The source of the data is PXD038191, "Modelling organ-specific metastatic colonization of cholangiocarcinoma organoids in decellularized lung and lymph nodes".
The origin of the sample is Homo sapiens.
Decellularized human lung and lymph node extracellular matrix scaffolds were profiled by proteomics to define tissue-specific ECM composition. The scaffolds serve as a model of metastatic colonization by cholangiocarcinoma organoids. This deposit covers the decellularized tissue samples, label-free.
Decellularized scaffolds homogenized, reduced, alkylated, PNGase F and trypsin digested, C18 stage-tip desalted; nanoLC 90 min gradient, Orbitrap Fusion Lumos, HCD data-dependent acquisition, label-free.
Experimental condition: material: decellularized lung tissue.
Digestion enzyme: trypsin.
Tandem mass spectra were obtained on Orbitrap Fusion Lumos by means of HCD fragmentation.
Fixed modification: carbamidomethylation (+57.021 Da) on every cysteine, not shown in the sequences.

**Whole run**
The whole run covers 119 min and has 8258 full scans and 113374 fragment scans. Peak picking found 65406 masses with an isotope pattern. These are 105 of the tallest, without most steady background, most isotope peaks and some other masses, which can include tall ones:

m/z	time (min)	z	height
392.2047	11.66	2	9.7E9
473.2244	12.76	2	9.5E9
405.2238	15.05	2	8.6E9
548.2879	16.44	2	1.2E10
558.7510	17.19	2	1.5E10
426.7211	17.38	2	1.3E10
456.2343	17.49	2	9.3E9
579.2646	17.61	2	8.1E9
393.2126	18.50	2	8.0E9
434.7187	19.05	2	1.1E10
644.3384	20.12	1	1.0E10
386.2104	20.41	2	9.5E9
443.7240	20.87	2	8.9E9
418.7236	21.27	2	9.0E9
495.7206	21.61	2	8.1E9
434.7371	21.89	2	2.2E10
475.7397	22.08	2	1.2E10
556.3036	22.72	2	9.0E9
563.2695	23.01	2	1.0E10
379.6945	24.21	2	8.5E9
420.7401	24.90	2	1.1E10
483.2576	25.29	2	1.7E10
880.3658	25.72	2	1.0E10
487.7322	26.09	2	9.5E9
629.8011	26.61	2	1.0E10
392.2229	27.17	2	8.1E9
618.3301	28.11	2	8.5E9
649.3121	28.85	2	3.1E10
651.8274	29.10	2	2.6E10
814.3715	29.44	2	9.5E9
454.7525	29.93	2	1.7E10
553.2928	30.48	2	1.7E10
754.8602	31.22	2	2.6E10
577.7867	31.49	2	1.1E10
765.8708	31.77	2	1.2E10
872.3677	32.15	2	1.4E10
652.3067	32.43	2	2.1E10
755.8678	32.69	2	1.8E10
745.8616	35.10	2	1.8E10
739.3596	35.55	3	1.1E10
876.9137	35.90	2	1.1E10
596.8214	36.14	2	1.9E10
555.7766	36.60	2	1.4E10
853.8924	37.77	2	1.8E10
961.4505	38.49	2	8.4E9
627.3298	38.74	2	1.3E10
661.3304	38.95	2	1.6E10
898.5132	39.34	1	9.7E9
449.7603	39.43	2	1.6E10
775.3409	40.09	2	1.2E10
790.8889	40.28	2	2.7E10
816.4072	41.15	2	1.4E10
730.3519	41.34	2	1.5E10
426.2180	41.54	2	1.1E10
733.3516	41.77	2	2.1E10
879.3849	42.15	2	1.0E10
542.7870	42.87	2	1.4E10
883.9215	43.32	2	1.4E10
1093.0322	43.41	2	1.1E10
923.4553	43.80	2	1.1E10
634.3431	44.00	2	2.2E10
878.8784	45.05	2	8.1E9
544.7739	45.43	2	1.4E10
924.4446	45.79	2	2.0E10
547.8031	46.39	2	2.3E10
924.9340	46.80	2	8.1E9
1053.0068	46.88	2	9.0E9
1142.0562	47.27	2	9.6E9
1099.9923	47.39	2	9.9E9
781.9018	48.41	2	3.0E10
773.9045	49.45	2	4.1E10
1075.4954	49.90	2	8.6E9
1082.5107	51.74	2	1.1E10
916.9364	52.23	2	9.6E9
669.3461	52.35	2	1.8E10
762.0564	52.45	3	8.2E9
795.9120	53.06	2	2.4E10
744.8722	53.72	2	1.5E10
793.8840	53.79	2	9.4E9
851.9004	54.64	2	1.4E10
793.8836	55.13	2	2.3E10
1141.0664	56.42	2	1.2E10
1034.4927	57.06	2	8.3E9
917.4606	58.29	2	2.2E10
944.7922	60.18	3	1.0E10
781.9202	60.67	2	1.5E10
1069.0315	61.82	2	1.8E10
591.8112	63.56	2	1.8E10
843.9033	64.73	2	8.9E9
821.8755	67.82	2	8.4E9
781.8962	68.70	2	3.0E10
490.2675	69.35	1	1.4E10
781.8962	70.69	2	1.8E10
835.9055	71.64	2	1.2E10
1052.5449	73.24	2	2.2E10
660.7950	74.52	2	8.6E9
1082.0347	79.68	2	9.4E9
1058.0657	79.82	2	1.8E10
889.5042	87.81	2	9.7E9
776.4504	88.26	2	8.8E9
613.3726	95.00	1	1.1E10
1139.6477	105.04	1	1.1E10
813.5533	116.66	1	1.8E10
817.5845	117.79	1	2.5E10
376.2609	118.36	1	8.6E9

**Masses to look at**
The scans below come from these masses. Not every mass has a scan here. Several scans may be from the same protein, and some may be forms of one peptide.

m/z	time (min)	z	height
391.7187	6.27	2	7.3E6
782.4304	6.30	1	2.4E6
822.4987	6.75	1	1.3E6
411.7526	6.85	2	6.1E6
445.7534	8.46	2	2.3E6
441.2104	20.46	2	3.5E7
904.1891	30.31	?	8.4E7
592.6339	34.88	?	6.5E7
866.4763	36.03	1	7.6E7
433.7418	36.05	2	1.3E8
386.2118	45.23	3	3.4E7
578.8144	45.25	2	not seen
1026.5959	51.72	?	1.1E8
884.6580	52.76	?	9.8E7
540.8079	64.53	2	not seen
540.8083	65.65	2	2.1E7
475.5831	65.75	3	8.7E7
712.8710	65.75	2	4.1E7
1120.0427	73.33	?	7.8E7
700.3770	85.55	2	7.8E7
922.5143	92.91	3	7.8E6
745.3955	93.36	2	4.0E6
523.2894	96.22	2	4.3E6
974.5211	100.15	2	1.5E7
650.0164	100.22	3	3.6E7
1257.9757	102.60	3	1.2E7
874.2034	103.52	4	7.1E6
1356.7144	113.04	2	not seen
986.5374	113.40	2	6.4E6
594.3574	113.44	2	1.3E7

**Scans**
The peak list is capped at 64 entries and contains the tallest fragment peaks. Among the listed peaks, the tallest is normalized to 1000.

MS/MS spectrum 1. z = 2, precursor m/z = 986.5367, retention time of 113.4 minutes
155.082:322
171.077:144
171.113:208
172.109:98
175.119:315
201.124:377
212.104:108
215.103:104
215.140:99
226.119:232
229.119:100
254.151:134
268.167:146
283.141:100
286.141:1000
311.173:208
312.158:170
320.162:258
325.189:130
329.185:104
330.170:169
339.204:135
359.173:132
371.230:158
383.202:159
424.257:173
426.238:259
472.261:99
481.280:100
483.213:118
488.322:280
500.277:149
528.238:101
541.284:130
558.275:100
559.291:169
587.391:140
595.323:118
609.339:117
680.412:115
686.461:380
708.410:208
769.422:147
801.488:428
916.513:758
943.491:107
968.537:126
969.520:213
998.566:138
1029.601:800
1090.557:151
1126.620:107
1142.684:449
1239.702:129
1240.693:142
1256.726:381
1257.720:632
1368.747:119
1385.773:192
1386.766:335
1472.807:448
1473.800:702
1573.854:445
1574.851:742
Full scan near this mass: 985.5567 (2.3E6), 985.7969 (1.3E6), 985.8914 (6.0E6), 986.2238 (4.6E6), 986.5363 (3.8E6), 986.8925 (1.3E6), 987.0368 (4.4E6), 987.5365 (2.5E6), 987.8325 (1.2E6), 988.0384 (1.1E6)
Likeliest peptide: AVN[+0.9840]ITSENLIDDVVSLIR 0.99
Source protein: Complement component C9 (C9, P02748)
What each peak is:
171.11	b2
175.12	y1
201.12	int SL
215.10	int VN[+0.9840]
215.14	int IT
229.12	int N[+0.9840]I
286.14	b3
312.16	int N[+0.9840]IT-18
330.17	int N[+0.9840]IT
488.32	y4
500.28	b5
587.39	y5
686.46	y6
801.49	y7
916.51	y8
1029.60	y9
1142.68	y10
1239.70	y11-17
1256.73	y11
1368.75	y12-17
1385.77	y12
1472.81	y13
1473.80	y13 M+1
1573.85	y14
1574.85	y14 M+1

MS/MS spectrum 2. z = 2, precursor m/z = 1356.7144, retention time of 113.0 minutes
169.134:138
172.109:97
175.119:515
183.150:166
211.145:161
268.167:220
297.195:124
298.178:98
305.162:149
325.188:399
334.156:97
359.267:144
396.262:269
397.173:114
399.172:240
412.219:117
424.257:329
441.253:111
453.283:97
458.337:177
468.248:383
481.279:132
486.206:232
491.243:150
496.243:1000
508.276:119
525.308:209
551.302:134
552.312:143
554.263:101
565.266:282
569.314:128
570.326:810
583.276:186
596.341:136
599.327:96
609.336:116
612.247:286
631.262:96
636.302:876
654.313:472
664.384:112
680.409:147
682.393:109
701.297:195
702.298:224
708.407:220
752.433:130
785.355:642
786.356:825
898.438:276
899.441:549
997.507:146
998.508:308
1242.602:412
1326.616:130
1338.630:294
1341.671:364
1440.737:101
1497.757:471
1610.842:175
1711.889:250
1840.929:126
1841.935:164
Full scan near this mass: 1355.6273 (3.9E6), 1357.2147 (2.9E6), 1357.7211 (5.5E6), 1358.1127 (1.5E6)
Likeliest peptide: ALPLSNLYETLGVVGSTTTQLYTDR 0.90
Source protein: Transforming growth factor-beta-induced protein ig-h3 (TGFBI, Q15582)
What each peak is:
175.12	y1
554.26	y4
596.34	b6
997.51	y8
1242.60	y11
1341.67	y12
1440.74	y13
1497.76	y14
1610.84	y15
1711.89	y16
1840.93	y17
1841.94	y17 M+1

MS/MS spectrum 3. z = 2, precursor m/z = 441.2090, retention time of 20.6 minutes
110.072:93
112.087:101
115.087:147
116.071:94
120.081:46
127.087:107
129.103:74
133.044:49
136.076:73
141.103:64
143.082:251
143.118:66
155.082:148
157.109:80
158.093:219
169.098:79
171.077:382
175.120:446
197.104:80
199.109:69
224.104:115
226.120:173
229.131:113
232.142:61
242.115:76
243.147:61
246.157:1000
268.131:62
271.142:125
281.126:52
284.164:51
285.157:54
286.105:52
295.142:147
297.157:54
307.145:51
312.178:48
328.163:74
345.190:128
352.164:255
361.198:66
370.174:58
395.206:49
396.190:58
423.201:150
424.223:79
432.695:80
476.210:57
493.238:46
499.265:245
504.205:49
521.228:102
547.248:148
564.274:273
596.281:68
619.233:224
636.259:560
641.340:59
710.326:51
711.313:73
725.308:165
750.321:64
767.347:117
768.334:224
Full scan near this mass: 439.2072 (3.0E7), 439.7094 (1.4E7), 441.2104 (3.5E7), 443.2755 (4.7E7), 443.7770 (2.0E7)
Likeliest peptide: RGFCDAR 0.99
Source protein: Matrix metalloproteinase-23 (MMP23B, O75900)
What each peak is:
112.09	Imm-R-17
120.08	Imm-F
133.04	Imm-C(cam)
157.11	y1-18
158.09	y1-17
175.12	y1
197.10	b2-17
229.13	y2-17
246.16	y2
361.20	b3
432.70	p-17(2+)
493.24	a4
504.21	b4-17
521.23	b4
619.23	b5-17
636.26	b5
725.31	y6

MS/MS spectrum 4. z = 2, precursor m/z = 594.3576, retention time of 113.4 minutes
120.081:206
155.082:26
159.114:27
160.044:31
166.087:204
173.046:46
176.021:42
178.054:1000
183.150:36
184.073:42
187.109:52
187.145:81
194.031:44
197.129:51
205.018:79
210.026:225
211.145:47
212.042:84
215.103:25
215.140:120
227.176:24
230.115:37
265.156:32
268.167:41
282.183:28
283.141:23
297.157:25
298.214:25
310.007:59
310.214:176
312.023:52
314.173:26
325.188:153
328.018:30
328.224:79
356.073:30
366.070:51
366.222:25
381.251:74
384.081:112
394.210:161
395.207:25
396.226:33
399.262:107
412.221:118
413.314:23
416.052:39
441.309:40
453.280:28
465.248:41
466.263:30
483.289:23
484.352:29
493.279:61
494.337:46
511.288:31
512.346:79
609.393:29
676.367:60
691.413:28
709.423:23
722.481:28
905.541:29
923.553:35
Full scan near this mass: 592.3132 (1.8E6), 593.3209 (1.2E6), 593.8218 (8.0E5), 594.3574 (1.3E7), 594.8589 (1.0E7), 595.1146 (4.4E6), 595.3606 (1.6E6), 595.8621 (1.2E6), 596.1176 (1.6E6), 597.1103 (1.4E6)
Likeliest peptide: LTLLAPLNSVF 0.99
Source protein: Transforming growth factor-beta-induced protein ig-h3 (TGFBI, Q15582)
What each peak is:
120.08	Imm-F
166.09	y1
187.15	a2
197.13	b2-18
215.14	b2
265.16	y2
282.18	int LAP
298.21	int LLA
310.21	b3-18
325.19	int PLN
328.22	b3
396.23	int APLN
399.26	int TLLA
412.22	int PLNS
413.31	a4
441.31	b4
484.35	a5
494.34	b5-18
511.29	int PLNSV
512.35	b5
609.39	b6
676.37	y6
722.48	b7
905.54	b9-18
923.55	b9

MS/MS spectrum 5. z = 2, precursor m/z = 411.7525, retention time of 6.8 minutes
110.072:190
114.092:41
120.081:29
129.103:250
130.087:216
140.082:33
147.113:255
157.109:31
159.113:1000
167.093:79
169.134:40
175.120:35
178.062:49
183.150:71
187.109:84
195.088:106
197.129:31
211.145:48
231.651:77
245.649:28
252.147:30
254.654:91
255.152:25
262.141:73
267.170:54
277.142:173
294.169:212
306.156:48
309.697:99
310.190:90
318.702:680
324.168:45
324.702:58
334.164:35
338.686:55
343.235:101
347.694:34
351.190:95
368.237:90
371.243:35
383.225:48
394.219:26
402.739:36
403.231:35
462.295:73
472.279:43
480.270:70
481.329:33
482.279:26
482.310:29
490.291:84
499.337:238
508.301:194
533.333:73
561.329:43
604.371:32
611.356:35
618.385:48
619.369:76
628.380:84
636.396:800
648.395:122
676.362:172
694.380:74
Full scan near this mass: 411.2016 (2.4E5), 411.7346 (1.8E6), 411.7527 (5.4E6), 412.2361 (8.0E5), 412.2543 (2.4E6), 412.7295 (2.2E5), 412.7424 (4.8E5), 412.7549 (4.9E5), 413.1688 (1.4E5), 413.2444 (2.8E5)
Likeliest peptide: SVHRPVK 0.98
Source protein: Microfibrillar-associated protein 5 (MFAP5, Q13361)
What each peak is:
110.07	Imm-H
129.10	y1-18
130.09	y1-17
147.11	y1
159.11	a2
169.13	int PV-28
187.11	b2
197.13	int PV
294.17	int HR
306.16	b3-18
310.19	y5-17(2+)
318.70	y5(2+)
324.17	b3
343.24	y3
368.24	y6(2+)
480.27	b4
481.33	y4-18
482.31	y4-17
490.29	int VHRP
499.34	y4
619.37	y5-17
636.40	y5

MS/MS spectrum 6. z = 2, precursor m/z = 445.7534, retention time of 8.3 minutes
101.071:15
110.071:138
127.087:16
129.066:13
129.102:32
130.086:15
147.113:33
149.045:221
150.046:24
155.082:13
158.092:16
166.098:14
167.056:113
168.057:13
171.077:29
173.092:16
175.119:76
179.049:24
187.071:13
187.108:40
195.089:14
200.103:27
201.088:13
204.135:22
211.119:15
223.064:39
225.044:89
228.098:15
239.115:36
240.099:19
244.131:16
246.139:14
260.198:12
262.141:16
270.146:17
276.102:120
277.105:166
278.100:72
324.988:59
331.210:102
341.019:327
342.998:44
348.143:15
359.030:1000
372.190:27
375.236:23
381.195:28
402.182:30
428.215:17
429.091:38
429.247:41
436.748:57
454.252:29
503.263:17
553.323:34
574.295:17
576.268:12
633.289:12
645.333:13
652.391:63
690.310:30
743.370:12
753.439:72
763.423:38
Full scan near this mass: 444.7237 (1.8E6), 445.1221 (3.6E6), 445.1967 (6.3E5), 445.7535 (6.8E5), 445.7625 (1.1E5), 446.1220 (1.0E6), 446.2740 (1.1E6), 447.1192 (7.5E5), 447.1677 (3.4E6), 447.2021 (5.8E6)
Likeliest peptide: HTVVHAAR 0.85
Source protein: Protein Wnt-11 (WNT11, O96014)
What each peak is:
110.07	Imm-H
158.09	y1-17
175.12	y1
211.12	a2
239.12	b2
436.75	p-18(2+)
454.25	y4
553.32	y5
652.39	y6
753.44	y7

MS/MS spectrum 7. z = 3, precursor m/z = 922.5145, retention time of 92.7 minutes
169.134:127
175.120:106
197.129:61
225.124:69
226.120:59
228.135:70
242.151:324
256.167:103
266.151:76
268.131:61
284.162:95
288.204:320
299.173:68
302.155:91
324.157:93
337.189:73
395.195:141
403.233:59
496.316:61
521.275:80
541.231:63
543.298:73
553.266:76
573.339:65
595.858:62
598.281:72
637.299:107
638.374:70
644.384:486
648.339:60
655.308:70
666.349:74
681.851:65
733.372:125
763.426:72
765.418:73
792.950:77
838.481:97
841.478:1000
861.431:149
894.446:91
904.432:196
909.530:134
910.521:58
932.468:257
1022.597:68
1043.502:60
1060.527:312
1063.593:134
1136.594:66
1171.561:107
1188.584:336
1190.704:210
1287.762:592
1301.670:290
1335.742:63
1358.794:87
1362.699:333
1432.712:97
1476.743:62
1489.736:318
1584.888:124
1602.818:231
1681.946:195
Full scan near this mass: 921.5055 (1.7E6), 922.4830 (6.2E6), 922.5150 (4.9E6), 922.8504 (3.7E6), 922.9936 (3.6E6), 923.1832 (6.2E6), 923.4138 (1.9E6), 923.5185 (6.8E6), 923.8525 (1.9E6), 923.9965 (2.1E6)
Likeliest peptide: EGTPVSIVVTTPPEAPPALGTLHVVQR 0.90
Source protein: Collagen alpha-1(VII) chain (COL7A1, Q02388)
What each peak is:
175.12	y1
266.15	int APP
284.16	int PVS
324.16	int PPE
337.19	int APPA
395.20	int PPEA
496.32	int PVSIV
553.27	b6-18
595.86	y11(2+)
638.37	y5
644.38	y12(2+)
666.35	b7-18
765.42	b8-18
792.95	y15(2+)
841.48	y16(2+)
909.53	y8
1190.70	y11
1287.76	y12
1358.79	y13
1584.89	y15
1681.95	y16
Apparently also in the isolation window: LQLGMLQQAQCGLDLR, charge 2, m/z 922.48; its peaks: b2 242.15, y2 288.20, y3 403.23, b5 543.30, y5 573.34, y6 733.37, y7 861.43, y8 932.47, y9 1060.53, y10 1188.58, y11 1301.67, y12 1432.71, y13 1489.74, y14 1602.82

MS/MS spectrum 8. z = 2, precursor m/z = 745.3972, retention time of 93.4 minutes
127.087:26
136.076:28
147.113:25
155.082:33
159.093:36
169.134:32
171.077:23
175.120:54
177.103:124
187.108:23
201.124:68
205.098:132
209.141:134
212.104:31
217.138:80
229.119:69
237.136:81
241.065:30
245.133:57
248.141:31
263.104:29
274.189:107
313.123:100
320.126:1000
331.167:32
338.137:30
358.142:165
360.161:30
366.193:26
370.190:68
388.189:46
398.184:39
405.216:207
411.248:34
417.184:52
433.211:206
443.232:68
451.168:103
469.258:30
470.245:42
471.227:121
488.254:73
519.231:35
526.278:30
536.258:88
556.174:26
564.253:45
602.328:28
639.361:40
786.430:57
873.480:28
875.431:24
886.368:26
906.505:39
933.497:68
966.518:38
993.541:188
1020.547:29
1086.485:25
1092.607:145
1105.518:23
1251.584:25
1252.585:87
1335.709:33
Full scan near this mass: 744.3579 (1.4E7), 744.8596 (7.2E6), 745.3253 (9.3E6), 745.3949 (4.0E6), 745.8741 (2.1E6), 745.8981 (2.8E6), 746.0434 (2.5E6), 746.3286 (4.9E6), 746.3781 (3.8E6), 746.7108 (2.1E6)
Likeliest peptide: GPGWVSYQLLDVR 0.99
Source protein: Intercellular adhesion molecule 4 (ICAM4, Q14773)
What each peak is:
127.09	a2
136.08	Imm-Y
155.08	b2
159.09	Imm-W
175.12	y1
212.10	b3
274.19	y2
370.19	a4
398.18	b4
906.51	y7
993.54	y8
1092.61	y9
1335.71	y11

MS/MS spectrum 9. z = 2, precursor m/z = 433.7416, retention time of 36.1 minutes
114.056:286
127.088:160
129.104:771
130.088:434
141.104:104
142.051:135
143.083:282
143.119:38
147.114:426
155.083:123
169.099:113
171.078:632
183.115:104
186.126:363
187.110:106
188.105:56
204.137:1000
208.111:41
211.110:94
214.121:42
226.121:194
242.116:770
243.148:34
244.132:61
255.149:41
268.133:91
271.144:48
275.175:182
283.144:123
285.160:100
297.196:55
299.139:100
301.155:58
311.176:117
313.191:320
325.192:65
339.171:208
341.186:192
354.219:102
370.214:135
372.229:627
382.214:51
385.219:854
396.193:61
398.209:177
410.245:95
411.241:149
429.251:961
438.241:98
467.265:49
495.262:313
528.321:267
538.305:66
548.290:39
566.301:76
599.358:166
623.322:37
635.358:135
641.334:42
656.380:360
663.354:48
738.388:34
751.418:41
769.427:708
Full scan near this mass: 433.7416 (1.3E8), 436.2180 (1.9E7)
Likeliest peptide: PGVPGGTGPK 0.90
Source protein: Collagen alpha-1(VII) chain (COL7A1, Q02388)
What each peak is:
127.09	a2
129.10	y1-18
130.09	y1-17
147.11	y1
155.08	b2
311.18	int GVPG
385.22	y9(2+)
538.31	a7
548.29	b7-18
566.30	b7
623.32	b8
751.42	y9-18
769.43	y9

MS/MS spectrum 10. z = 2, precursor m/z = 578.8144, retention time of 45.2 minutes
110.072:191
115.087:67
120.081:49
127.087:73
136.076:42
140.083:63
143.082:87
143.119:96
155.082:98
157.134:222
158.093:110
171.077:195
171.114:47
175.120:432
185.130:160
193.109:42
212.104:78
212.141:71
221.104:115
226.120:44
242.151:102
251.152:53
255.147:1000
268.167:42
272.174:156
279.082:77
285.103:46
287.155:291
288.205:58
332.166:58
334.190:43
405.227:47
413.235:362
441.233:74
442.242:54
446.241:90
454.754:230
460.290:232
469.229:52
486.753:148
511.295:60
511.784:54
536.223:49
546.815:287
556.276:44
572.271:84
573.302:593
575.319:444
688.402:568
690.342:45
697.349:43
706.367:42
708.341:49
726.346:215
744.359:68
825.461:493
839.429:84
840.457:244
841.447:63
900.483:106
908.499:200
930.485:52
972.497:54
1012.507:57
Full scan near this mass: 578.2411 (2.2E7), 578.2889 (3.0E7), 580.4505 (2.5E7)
Likeliest peptide: ALM[+15.9949]HLN[+0.9840]ATLR 0.99
Source protein: Matrix metalloproteinase-23 (MMP23B, O75900)
What each peak is:
110.07	Imm-H
157.13	a2
158.09	y1-17
175.12	y1
185.13	b2
268.17	b3-64
288.21	y2
332.17	b3
405.23	b4-64
413.24	y7(2+)
441.23	a4
454.75	y8-64(2+)
460.29	y4
469.23	b4
486.75	y8(2+)
546.82	p-64(2+)
575.32	y5
688.40	y6
825.46	y7
908.50	y8-64
972.50	y8

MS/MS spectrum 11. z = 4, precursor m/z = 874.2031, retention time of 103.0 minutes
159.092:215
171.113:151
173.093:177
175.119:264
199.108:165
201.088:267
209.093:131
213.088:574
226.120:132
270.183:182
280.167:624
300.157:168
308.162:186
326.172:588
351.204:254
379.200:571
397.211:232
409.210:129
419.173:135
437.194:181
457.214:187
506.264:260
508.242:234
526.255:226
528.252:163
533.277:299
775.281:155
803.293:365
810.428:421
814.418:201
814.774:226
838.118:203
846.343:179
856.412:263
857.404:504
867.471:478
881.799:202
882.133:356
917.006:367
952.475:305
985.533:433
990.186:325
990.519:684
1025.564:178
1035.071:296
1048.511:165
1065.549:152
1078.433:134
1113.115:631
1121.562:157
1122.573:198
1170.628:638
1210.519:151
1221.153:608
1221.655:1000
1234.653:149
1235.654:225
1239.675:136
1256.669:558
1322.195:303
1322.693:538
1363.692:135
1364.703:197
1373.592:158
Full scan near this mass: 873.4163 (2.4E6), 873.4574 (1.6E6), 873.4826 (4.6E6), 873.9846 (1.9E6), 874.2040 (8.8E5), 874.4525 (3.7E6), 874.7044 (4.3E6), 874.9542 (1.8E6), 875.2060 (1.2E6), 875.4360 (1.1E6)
Likeliest peptide: EPVAEPDIMATN[+0.9840]GVVHVITNVLQPPAN[+0.9840]RPQER 0.65; or EPVAEPDIMATN[+0.9840]GVVHVITNVLQPPANRPQ[+0.9840]ER 0.20
Source protein: Transforming growth factor-beta-induced protein ig-h3 (TGFBI, Q15582)
What each peak is for the leading candidate:
171.11	int VA
173.09	int AT
175.12	y1
199.11	a2
201.09	int AE
209.09	b2-18
213.09	int PD
226.12	int QP
300.16	int VAE
308.16	b3-18
326.17	b3
379.20	b4-18
397.21	b4
457.21	int PDIM
508.24	b5-18
526.26	b5
528.25	int PDIMA
533.28	y9(2+)
838.12	y23(3+)
867.47	y15(2+)
881.80	y24(3+)
882.13	y24(3+) M+1
917.01	y16(2+)
985.53	y17(2+)
990.19	y27(3+)
990.52	y27(3+) M+1
1035.07	y18(2+)
1065.55	y9
1113.12	y20(2+)
1170.63	y21(2+)
1221.15	y22(2+)
1221.66	y22(2+) M+1
1256.67	y23(2+)
1322.20	y24(2+)
1322.69	y24(2+) M+1

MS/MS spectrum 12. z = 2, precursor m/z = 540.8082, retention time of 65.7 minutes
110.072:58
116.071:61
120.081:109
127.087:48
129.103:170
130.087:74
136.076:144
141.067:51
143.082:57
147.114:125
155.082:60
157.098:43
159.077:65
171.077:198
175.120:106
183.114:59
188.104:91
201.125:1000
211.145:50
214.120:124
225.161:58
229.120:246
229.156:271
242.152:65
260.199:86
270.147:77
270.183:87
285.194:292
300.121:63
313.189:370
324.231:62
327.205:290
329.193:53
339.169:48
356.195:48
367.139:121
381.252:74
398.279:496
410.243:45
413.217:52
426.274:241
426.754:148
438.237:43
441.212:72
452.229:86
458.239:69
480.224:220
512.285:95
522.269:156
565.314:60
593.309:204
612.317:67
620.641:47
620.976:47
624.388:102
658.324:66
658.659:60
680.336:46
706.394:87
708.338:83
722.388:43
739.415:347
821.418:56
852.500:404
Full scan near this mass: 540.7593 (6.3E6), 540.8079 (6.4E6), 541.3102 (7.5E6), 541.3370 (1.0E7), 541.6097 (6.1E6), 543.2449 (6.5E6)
Likeliest peptide: DLLN[+0.9840]NHILK 0.90; or DLLNN[+0.9840]HILK 0.05
Source protein: Transforming growth factor-beta-induced protein ig-h3 (TGFBI, Q15582)
What each peak is for the leading candidate:
110.07	Imm-H
129.10	y1-18
130.09	y1-17
147.11	y1
201.13	a2
229.12	b2
260.20	y2
367.14	int N[+0.9840]NH
426.75	y7(2+)
480.22	int LN[+0.9840]NH
624.39	y5
680.34	a6
708.34	b6
722.39	y6-17
739.42	y6
821.42	b7
852.50	y7

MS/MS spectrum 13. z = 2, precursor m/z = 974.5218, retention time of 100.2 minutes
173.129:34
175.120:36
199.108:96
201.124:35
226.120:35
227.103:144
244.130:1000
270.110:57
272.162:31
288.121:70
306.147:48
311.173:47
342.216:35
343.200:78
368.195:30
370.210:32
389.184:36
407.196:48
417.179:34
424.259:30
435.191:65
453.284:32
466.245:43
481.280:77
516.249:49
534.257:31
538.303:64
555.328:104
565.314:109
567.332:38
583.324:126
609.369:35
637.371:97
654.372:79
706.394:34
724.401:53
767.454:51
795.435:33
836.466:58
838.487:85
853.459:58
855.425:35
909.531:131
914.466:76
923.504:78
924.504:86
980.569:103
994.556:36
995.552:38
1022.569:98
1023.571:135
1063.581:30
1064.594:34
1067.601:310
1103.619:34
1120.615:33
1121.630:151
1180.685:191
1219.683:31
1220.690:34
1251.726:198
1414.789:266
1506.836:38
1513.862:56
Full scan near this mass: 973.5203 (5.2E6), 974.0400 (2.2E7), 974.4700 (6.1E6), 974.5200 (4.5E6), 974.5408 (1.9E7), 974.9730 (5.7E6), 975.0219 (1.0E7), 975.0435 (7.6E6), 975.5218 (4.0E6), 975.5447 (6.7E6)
Likeliest peptide: ESAFVYALSAAAISHAIAR 0.99
Source protein: Protein Wnt-11 (WNT11, O96014)
What each peak is:
175.12	y1
270.11	b3-18
272.16	int ALS
288.12	b3
306.15	int SAF
342.22	y3-17
343.20	int ALSA
407.20	a4
417.18	b4-18
435.19	b4
516.25	b5-18
534.26	b5
567.33	y5
654.37	y6
767.45	y7
838.49	y8
909.53	y9
980.57	y10
1067.60	y11
1180.69	y12
1251.73	y13
1414.79	y14
1513.86	y15

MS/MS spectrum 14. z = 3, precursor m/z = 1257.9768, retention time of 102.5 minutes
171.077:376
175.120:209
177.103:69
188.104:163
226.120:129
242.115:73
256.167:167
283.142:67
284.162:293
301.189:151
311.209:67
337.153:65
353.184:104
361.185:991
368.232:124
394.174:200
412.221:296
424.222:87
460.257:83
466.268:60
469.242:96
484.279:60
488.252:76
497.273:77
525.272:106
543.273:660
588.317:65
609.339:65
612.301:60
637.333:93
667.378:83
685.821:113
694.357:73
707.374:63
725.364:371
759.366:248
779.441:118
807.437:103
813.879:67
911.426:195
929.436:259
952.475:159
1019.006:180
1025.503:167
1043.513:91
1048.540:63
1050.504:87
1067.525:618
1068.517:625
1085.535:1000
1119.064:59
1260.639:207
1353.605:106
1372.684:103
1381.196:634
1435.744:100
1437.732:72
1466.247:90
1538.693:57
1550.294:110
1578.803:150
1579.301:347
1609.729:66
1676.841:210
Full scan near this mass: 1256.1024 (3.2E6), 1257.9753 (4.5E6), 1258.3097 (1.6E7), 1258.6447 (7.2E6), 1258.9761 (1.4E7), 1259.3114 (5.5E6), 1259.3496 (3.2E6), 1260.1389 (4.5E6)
Likeliest peptide: GFP[+15.9949]GLQGPAGLP[+15.9949]GAP[+15.9949]GISLPSLIAGQP[+15.9949]GDP[+15.9949]GRP[+15.9949]GLDGER 0.35
Source protein: Collagen alpha-6(IV) chain (COL4A6, Q14031), if the peptide is right
What each peak is:
171.08	int P[+15.9949]G
175.12	y1
177.10	a2
226.12	int GPA
242.12	int QP[+15.9949]
283.14	int QGP
284.16	int P[+15.9949]GL
361.19	y3
412.22	int P[+15.9949]GLQ
460.26	a5
469.24	int P[+15.9949]GLQG
484.28	int P[+15.9949]GISL
488.25	b5
525.27	int P[+15.9949]GAP[+15.9949]GI
543.27	y10(2+)
685.82	y13(2+)
759.37	y7
813.88	y16(2+)
1019.01	y20(2+)
1067.53	y10-18
1068.52	y10-17
1085.54	y10
1119.06	y22(2+)
1260.64	y25(2+)
1353.61	y13-17
1372.68	y28-17(2+)
1381.20	y28(2+)
1437.73	y29(2+)
1466.25	y30(2+)
1538.69	y15-17
1550.29	y32(2+)
1578.80	y33(2+)
1579.30	y33(2+) M+1
1609.73	y16-17

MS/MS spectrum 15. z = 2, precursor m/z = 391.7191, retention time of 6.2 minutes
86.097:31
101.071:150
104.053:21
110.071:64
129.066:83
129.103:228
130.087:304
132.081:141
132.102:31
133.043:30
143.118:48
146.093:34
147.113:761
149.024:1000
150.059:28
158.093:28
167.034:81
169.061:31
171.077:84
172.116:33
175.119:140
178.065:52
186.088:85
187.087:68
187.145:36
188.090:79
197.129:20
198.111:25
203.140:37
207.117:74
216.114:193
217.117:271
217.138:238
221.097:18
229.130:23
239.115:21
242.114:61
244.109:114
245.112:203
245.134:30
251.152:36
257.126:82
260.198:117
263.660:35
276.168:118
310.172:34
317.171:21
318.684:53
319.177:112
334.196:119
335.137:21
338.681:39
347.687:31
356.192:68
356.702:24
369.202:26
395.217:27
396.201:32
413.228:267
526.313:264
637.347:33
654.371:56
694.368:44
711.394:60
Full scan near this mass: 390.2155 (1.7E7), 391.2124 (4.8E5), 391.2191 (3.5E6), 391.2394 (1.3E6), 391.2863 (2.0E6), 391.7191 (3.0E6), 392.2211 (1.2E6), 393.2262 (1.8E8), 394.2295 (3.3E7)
Likeliest peptide: AGQLHTR 0.99
Source protein: Collagen alpha-6(IV) chain (COL4A6, Q14031)
What each peak is:
86.10	Imm-L/I
101.07	a2
110.07	Imm-H
129.07	b2
158.09	y1-17
175.12	y1
229.13	a3
239.12	b3-18
245.13	b5-18(2+)
257.13	b3
263.66	y4(2+)
276.17	y2
318.68	y5-18(2+)
319.18	y5-17(2+)
347.69	y6-17(2+)
395.22	y3-18
396.20	y3-17
413.23	y3
526.31	y4
637.35	y5-17
654.37	y5
694.37	y6-17
711.39	y6

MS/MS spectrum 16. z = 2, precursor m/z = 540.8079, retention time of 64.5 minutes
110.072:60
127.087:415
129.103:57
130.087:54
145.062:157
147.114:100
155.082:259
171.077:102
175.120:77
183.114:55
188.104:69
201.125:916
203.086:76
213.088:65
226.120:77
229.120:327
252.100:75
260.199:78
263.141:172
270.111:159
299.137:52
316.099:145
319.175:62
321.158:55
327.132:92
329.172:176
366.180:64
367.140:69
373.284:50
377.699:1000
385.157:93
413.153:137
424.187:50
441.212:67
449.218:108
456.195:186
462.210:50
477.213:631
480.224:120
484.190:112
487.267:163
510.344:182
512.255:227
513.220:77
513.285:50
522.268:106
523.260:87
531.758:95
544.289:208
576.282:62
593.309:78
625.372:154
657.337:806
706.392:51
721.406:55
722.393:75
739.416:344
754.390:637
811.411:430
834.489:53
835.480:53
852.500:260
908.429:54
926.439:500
The same precursor as scan 12. A modification may sit on another residue here, which would move the fragments between the two sites. Shared peaks include that scan's b2, y1, y2, y6 and y7.
Likeliest peptide: DLLNN[+0.9840]HILK 0.98
Source protein: Transforming growth factor-beta-induced protein ig-h3 (TGFBI, Q15582)
What each peak is:
110.07	Imm-H
129.10	y1-18
130.09	y1-17
147.11	y1
201.13	a2
229.12	b2
260.20	y2
366.18	int N[+0.9840]HI
367.14	int NN[+0.9840]H
373.28	y3
480.22	int LNN[+0.9840]H
510.34	y4
625.37	y5
722.39	y6-17
739.42	y6
835.48	y7-17
852.50	y7

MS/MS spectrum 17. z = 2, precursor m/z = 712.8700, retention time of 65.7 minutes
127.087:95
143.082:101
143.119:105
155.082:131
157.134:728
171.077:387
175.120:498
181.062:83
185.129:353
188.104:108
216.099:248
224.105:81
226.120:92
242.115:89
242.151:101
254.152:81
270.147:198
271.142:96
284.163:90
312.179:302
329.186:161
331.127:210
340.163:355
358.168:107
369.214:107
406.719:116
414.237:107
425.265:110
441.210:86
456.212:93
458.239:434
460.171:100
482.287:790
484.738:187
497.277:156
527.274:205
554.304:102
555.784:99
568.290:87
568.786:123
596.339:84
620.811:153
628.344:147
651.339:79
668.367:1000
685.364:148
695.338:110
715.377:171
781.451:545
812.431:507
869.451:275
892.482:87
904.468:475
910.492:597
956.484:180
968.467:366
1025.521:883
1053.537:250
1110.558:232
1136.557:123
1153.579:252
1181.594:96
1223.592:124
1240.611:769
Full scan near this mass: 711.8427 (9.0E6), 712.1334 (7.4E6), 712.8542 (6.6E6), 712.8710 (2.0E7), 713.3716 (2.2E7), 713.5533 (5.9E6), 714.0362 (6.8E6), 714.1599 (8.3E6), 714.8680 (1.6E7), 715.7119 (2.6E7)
Likeliest peptide: ALSQDELWGLHR 0.99
Source protein: Matrix metalloproteinase-23 (MMP23B, O75900)
What each peak is:
157.13	a2
175.12	y1
185.13	b2
188.10	int SQ-28
216.10	int SQ
254.15	b3-18
312.18	y2
329.19	int LSQ
331.13	int SQD
425.27	y3
460.17	int SQDE
482.29	y4
568.29	y9-18(2+)
568.79	y9-17(2+)
620.81	y10(2+)
651.34	y5-17
668.37	y5
781.45	y6
892.48	y7-18
910.49	y7
1025.52	y8
1136.56	y9-17
1153.58	y9
1223.59	y10-17
1240.61	y10

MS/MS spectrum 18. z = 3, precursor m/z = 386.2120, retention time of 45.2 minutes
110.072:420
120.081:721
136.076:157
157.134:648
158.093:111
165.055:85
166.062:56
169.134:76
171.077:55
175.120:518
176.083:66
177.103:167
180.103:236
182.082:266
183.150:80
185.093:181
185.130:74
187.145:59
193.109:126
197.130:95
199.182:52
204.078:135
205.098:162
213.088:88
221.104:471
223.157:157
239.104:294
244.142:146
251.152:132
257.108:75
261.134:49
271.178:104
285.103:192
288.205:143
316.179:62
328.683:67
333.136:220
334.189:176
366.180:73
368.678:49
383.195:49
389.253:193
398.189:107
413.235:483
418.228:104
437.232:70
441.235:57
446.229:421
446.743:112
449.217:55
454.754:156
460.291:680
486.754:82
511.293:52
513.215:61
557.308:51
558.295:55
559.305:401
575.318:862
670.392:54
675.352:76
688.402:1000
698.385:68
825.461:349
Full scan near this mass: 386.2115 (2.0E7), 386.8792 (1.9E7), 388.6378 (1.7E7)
Same neutral mass as scan 10, at another charge and at about the same time. Recurring here: scan 10's y1, y2, y4, y5, y6, y7, y7(2+) and y8(2+).
Likeliest peptide: ALM[+15.9949]HLN[+0.9840]ATLR 0.99
Source protein: Matrix metalloproteinase-23 (MMP23B, O75900)
What each peak is:
110.07	Imm-H
157.13	a2
158.09	y1-17
175.12	y1
185.13	b2
223.16	int HL-28
251.15	int HL
257.11	int M[+15.9949]H-28
271.18	y2-17
285.10	int M[+15.9949]H
288.21	y2
366.18	int HLN[+0.9840]
389.25	y3
398.19	int LM[+15.9949]H
413.24	y7(2+)
454.75	y8-64(2+)
460.29	y4
486.75	y8(2+)
513.22	int M[+15.9949]HLN[+0.9840]
557.31	y5-18
558.30	y5-17
575.32	y5
670.39	y6-18
688.40	y6
825.46	y7

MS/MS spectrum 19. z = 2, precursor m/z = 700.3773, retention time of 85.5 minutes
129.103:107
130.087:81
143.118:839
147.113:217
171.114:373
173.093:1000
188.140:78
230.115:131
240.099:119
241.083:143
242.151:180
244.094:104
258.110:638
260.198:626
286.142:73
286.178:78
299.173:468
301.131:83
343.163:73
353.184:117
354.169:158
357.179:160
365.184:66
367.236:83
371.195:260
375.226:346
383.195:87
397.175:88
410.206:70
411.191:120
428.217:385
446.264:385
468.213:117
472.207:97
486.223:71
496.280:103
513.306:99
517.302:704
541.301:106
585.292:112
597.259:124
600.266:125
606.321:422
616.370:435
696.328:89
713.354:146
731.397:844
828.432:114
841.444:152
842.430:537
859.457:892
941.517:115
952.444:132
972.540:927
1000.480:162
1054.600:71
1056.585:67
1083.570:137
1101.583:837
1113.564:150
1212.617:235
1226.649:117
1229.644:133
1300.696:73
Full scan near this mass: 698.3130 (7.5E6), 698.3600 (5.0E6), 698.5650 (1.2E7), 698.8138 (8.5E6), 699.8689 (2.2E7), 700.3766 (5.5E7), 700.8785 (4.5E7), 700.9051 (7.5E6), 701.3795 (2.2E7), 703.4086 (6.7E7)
Likeliest peptide: GLQELQDVAADLK 0.99
Source protein: Protein Wnt-11 (WNT11, O96014)
What each peak is:
129.10	y1-18
130.09	y1-17
143.12	a2
147.11	y1
171.11	b2
230.12	int QE-28
240.10	int QE-18
242.15	int LQ
244.09	int QD
258.11	int QE
260.20	y2
286.14	int DVA
299.17	b3
343.16	int QDV
353.18	int LQE-18
357.18	int LQD
371.20	int LQE
375.23	y3
410.21	b4-18
411.19	b4-17
428.22	b4
446.26	y4
486.22	int ELQD
513.31	a5
517.30	y5
541.30	b5
606.32	y11-18(2+)
616.37	y6
731.40	y7
841.44	y8-18
842.43	y8-17
859.46	y8
972.54	y9
1083.57	y10-18
1101.58	y10
1212.62	y11-17
1229.64	y11

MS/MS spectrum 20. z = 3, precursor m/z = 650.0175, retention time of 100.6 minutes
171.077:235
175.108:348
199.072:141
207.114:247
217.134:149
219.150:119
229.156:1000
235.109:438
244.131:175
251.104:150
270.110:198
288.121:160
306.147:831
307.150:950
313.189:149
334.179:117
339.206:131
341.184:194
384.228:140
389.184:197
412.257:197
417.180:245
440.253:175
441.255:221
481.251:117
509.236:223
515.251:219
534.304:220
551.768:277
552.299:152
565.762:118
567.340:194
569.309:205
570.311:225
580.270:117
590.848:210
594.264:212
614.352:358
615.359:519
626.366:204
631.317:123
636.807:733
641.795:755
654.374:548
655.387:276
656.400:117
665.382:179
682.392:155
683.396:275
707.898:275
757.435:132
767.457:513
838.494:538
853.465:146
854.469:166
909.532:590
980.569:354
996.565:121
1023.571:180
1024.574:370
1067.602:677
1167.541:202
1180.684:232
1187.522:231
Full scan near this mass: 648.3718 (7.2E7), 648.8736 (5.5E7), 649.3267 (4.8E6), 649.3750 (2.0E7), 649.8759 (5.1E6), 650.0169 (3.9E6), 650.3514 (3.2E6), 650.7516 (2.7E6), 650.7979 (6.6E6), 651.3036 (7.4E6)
The same neutral mass as scan 13, in a different charge state and at about the same time. Shared peaks include that scan's y5, y6, y7, y8, y9, y10, y11 and y12.
Likeliest peptide: ESAFVYALSAAAISHAIAR 0.99
Source protein: Protein Wnt-11 (WNT11, O96014)
What each peak is:
199.07	b2-18
270.11	b3-18
288.12	b3
306.15	int SAF
334.18	int VYA
384.23	y7(2+)
417.18	b4-18
534.30	y11(2+)
567.34	y5
590.85	y12(2+)
626.37	y13(2+)
654.37	y6
707.90	y14(2+)
757.44	y15(2+)
767.46	y7
838.49	y8
909.53	y9
980.57	y10
1067.60	y11
1180.68	y12

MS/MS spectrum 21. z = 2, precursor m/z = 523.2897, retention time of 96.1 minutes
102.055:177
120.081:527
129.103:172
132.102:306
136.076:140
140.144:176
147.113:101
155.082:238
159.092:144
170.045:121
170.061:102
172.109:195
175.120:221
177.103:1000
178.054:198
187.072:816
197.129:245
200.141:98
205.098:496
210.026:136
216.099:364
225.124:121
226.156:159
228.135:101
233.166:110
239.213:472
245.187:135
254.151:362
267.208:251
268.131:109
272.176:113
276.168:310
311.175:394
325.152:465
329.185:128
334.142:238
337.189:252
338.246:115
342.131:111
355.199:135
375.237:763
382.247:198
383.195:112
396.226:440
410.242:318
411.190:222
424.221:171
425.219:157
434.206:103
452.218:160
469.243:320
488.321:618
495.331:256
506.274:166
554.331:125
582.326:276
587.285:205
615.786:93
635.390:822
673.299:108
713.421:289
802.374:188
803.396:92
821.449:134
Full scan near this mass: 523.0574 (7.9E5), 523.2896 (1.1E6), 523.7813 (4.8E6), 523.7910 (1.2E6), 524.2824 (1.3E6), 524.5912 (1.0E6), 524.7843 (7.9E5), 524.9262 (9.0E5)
Likeliest peptide: [-17.0265]-QIGEFIVTR 0.99
Source protein: Isoform TWE-PRIL of Tumor necrosis factor ligand superfamily member 12 (TNFSF12, O43508-2) (or a close relative)
What each peak is:
102.06	Imm-E
120.08	Imm-F
175.12	y1
197.13	a2
225.12	b2
254.15	a3
276.17	y2
334.14	int GEF
375.24	y3
383.20	a4
411.19	b4
488.32	y4
635.39	y5
821.45	y7

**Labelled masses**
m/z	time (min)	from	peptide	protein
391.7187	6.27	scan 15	AGQLHTR	COL4A6
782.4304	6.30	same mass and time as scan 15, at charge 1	AGQLHTR	COL4A6
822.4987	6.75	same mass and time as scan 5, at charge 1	SVHRPVK	MFAP5
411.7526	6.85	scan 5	SVHRPVK	MFAP5
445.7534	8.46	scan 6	HTVVHAAR	WNT11
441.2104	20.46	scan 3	RGFCDAR	MMP23B
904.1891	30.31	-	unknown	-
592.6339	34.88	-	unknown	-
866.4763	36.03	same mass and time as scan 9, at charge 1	PGVPGGTGPK	COL7A1
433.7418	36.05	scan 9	PGVPGGTGPK	COL7A1
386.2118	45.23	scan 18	ALM[+15.9949]HLN[+0.9840]ATLR	MMP23B
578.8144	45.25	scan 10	ALM[+15.9949]HLN[+0.9840]ATLR	MMP23B
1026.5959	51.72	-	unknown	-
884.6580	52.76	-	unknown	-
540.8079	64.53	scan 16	DLLNN[+0.9840]HILK	TGFBI
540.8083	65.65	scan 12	DLLN[+0.9840]NHILK (site uncertain)	TGFBI
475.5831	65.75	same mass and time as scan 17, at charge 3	ALSQDELWGLHR	MMP23B
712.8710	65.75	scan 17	ALSQDELWGLHR	MMP23B
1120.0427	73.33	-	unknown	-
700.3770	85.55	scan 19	GLQELQDVAADLK	WNT11
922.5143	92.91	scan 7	EGTPVSIVVTTPPEAPPALGTLHVVQR	COL7A1
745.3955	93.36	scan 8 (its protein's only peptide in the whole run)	GPGWVSYQLLDVR	ICAM4 (rests on one peptide)
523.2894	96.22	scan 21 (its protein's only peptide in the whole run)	[-17.0265]-QIGEFIVTR	TNFSF12 (or a close relative) (rests on one peptide)
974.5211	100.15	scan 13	ESAFVYALSAAAISHAIAR	WNT11
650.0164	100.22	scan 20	ESAFVYALSAAAISHAIAR	WNT11
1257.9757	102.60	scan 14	GFP[+15.9949]GLQGPAGLP[+15.9949]GAP[+15.9949]GISLPSLIAGQP[+15.9949]GDP[+15.9949]GRP[+15.9949]GLDGER (only a guess)	COL4A6, if the peptide is right
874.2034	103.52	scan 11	EPVAEPDIMATN[+0.9840]GVVHVITNVLQPPAN[+0.9840]RPQER (site uncertain)	TGFBI
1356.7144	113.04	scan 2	ALPLSNLYETLGVVGSTTTQLYTDR	TGFBI
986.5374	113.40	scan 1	AVN[+0.9840]ITSENLIDDVVSLIR	C9
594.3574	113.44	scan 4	LTLLAPLNSVF	TGFBI

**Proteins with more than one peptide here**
- Scans 2, 4, 11, 12 and 16: 4 peptides of Transforming growth factor-beta-induced protein ig-h3 (TGFBI, Q15582). These scans cover residues 100-124, 305-313, 410-420 and 611-642 of its 683 residues.
- Scans 3, 10, 17 and 18: 3 peptides of Matrix metalloproteinase-23 (MMP23B, O75900). These scans cover residues 227-236, 240-251 and 268-274 of its 390 residues.
- Scans 6, 13, 19 and 20: 3 peptides of Protein Wnt-11 (WNT11, O96014). These scans cover residues 67-74, 110-128 and 226-238 of its 354 residues.
- Scans 7 and 9: 2 peptides of Collagen alpha-1(VII) chain (COL7A1, Q02388). These scans cover residues 852-878 and 1903-1912 of its 2944 residues.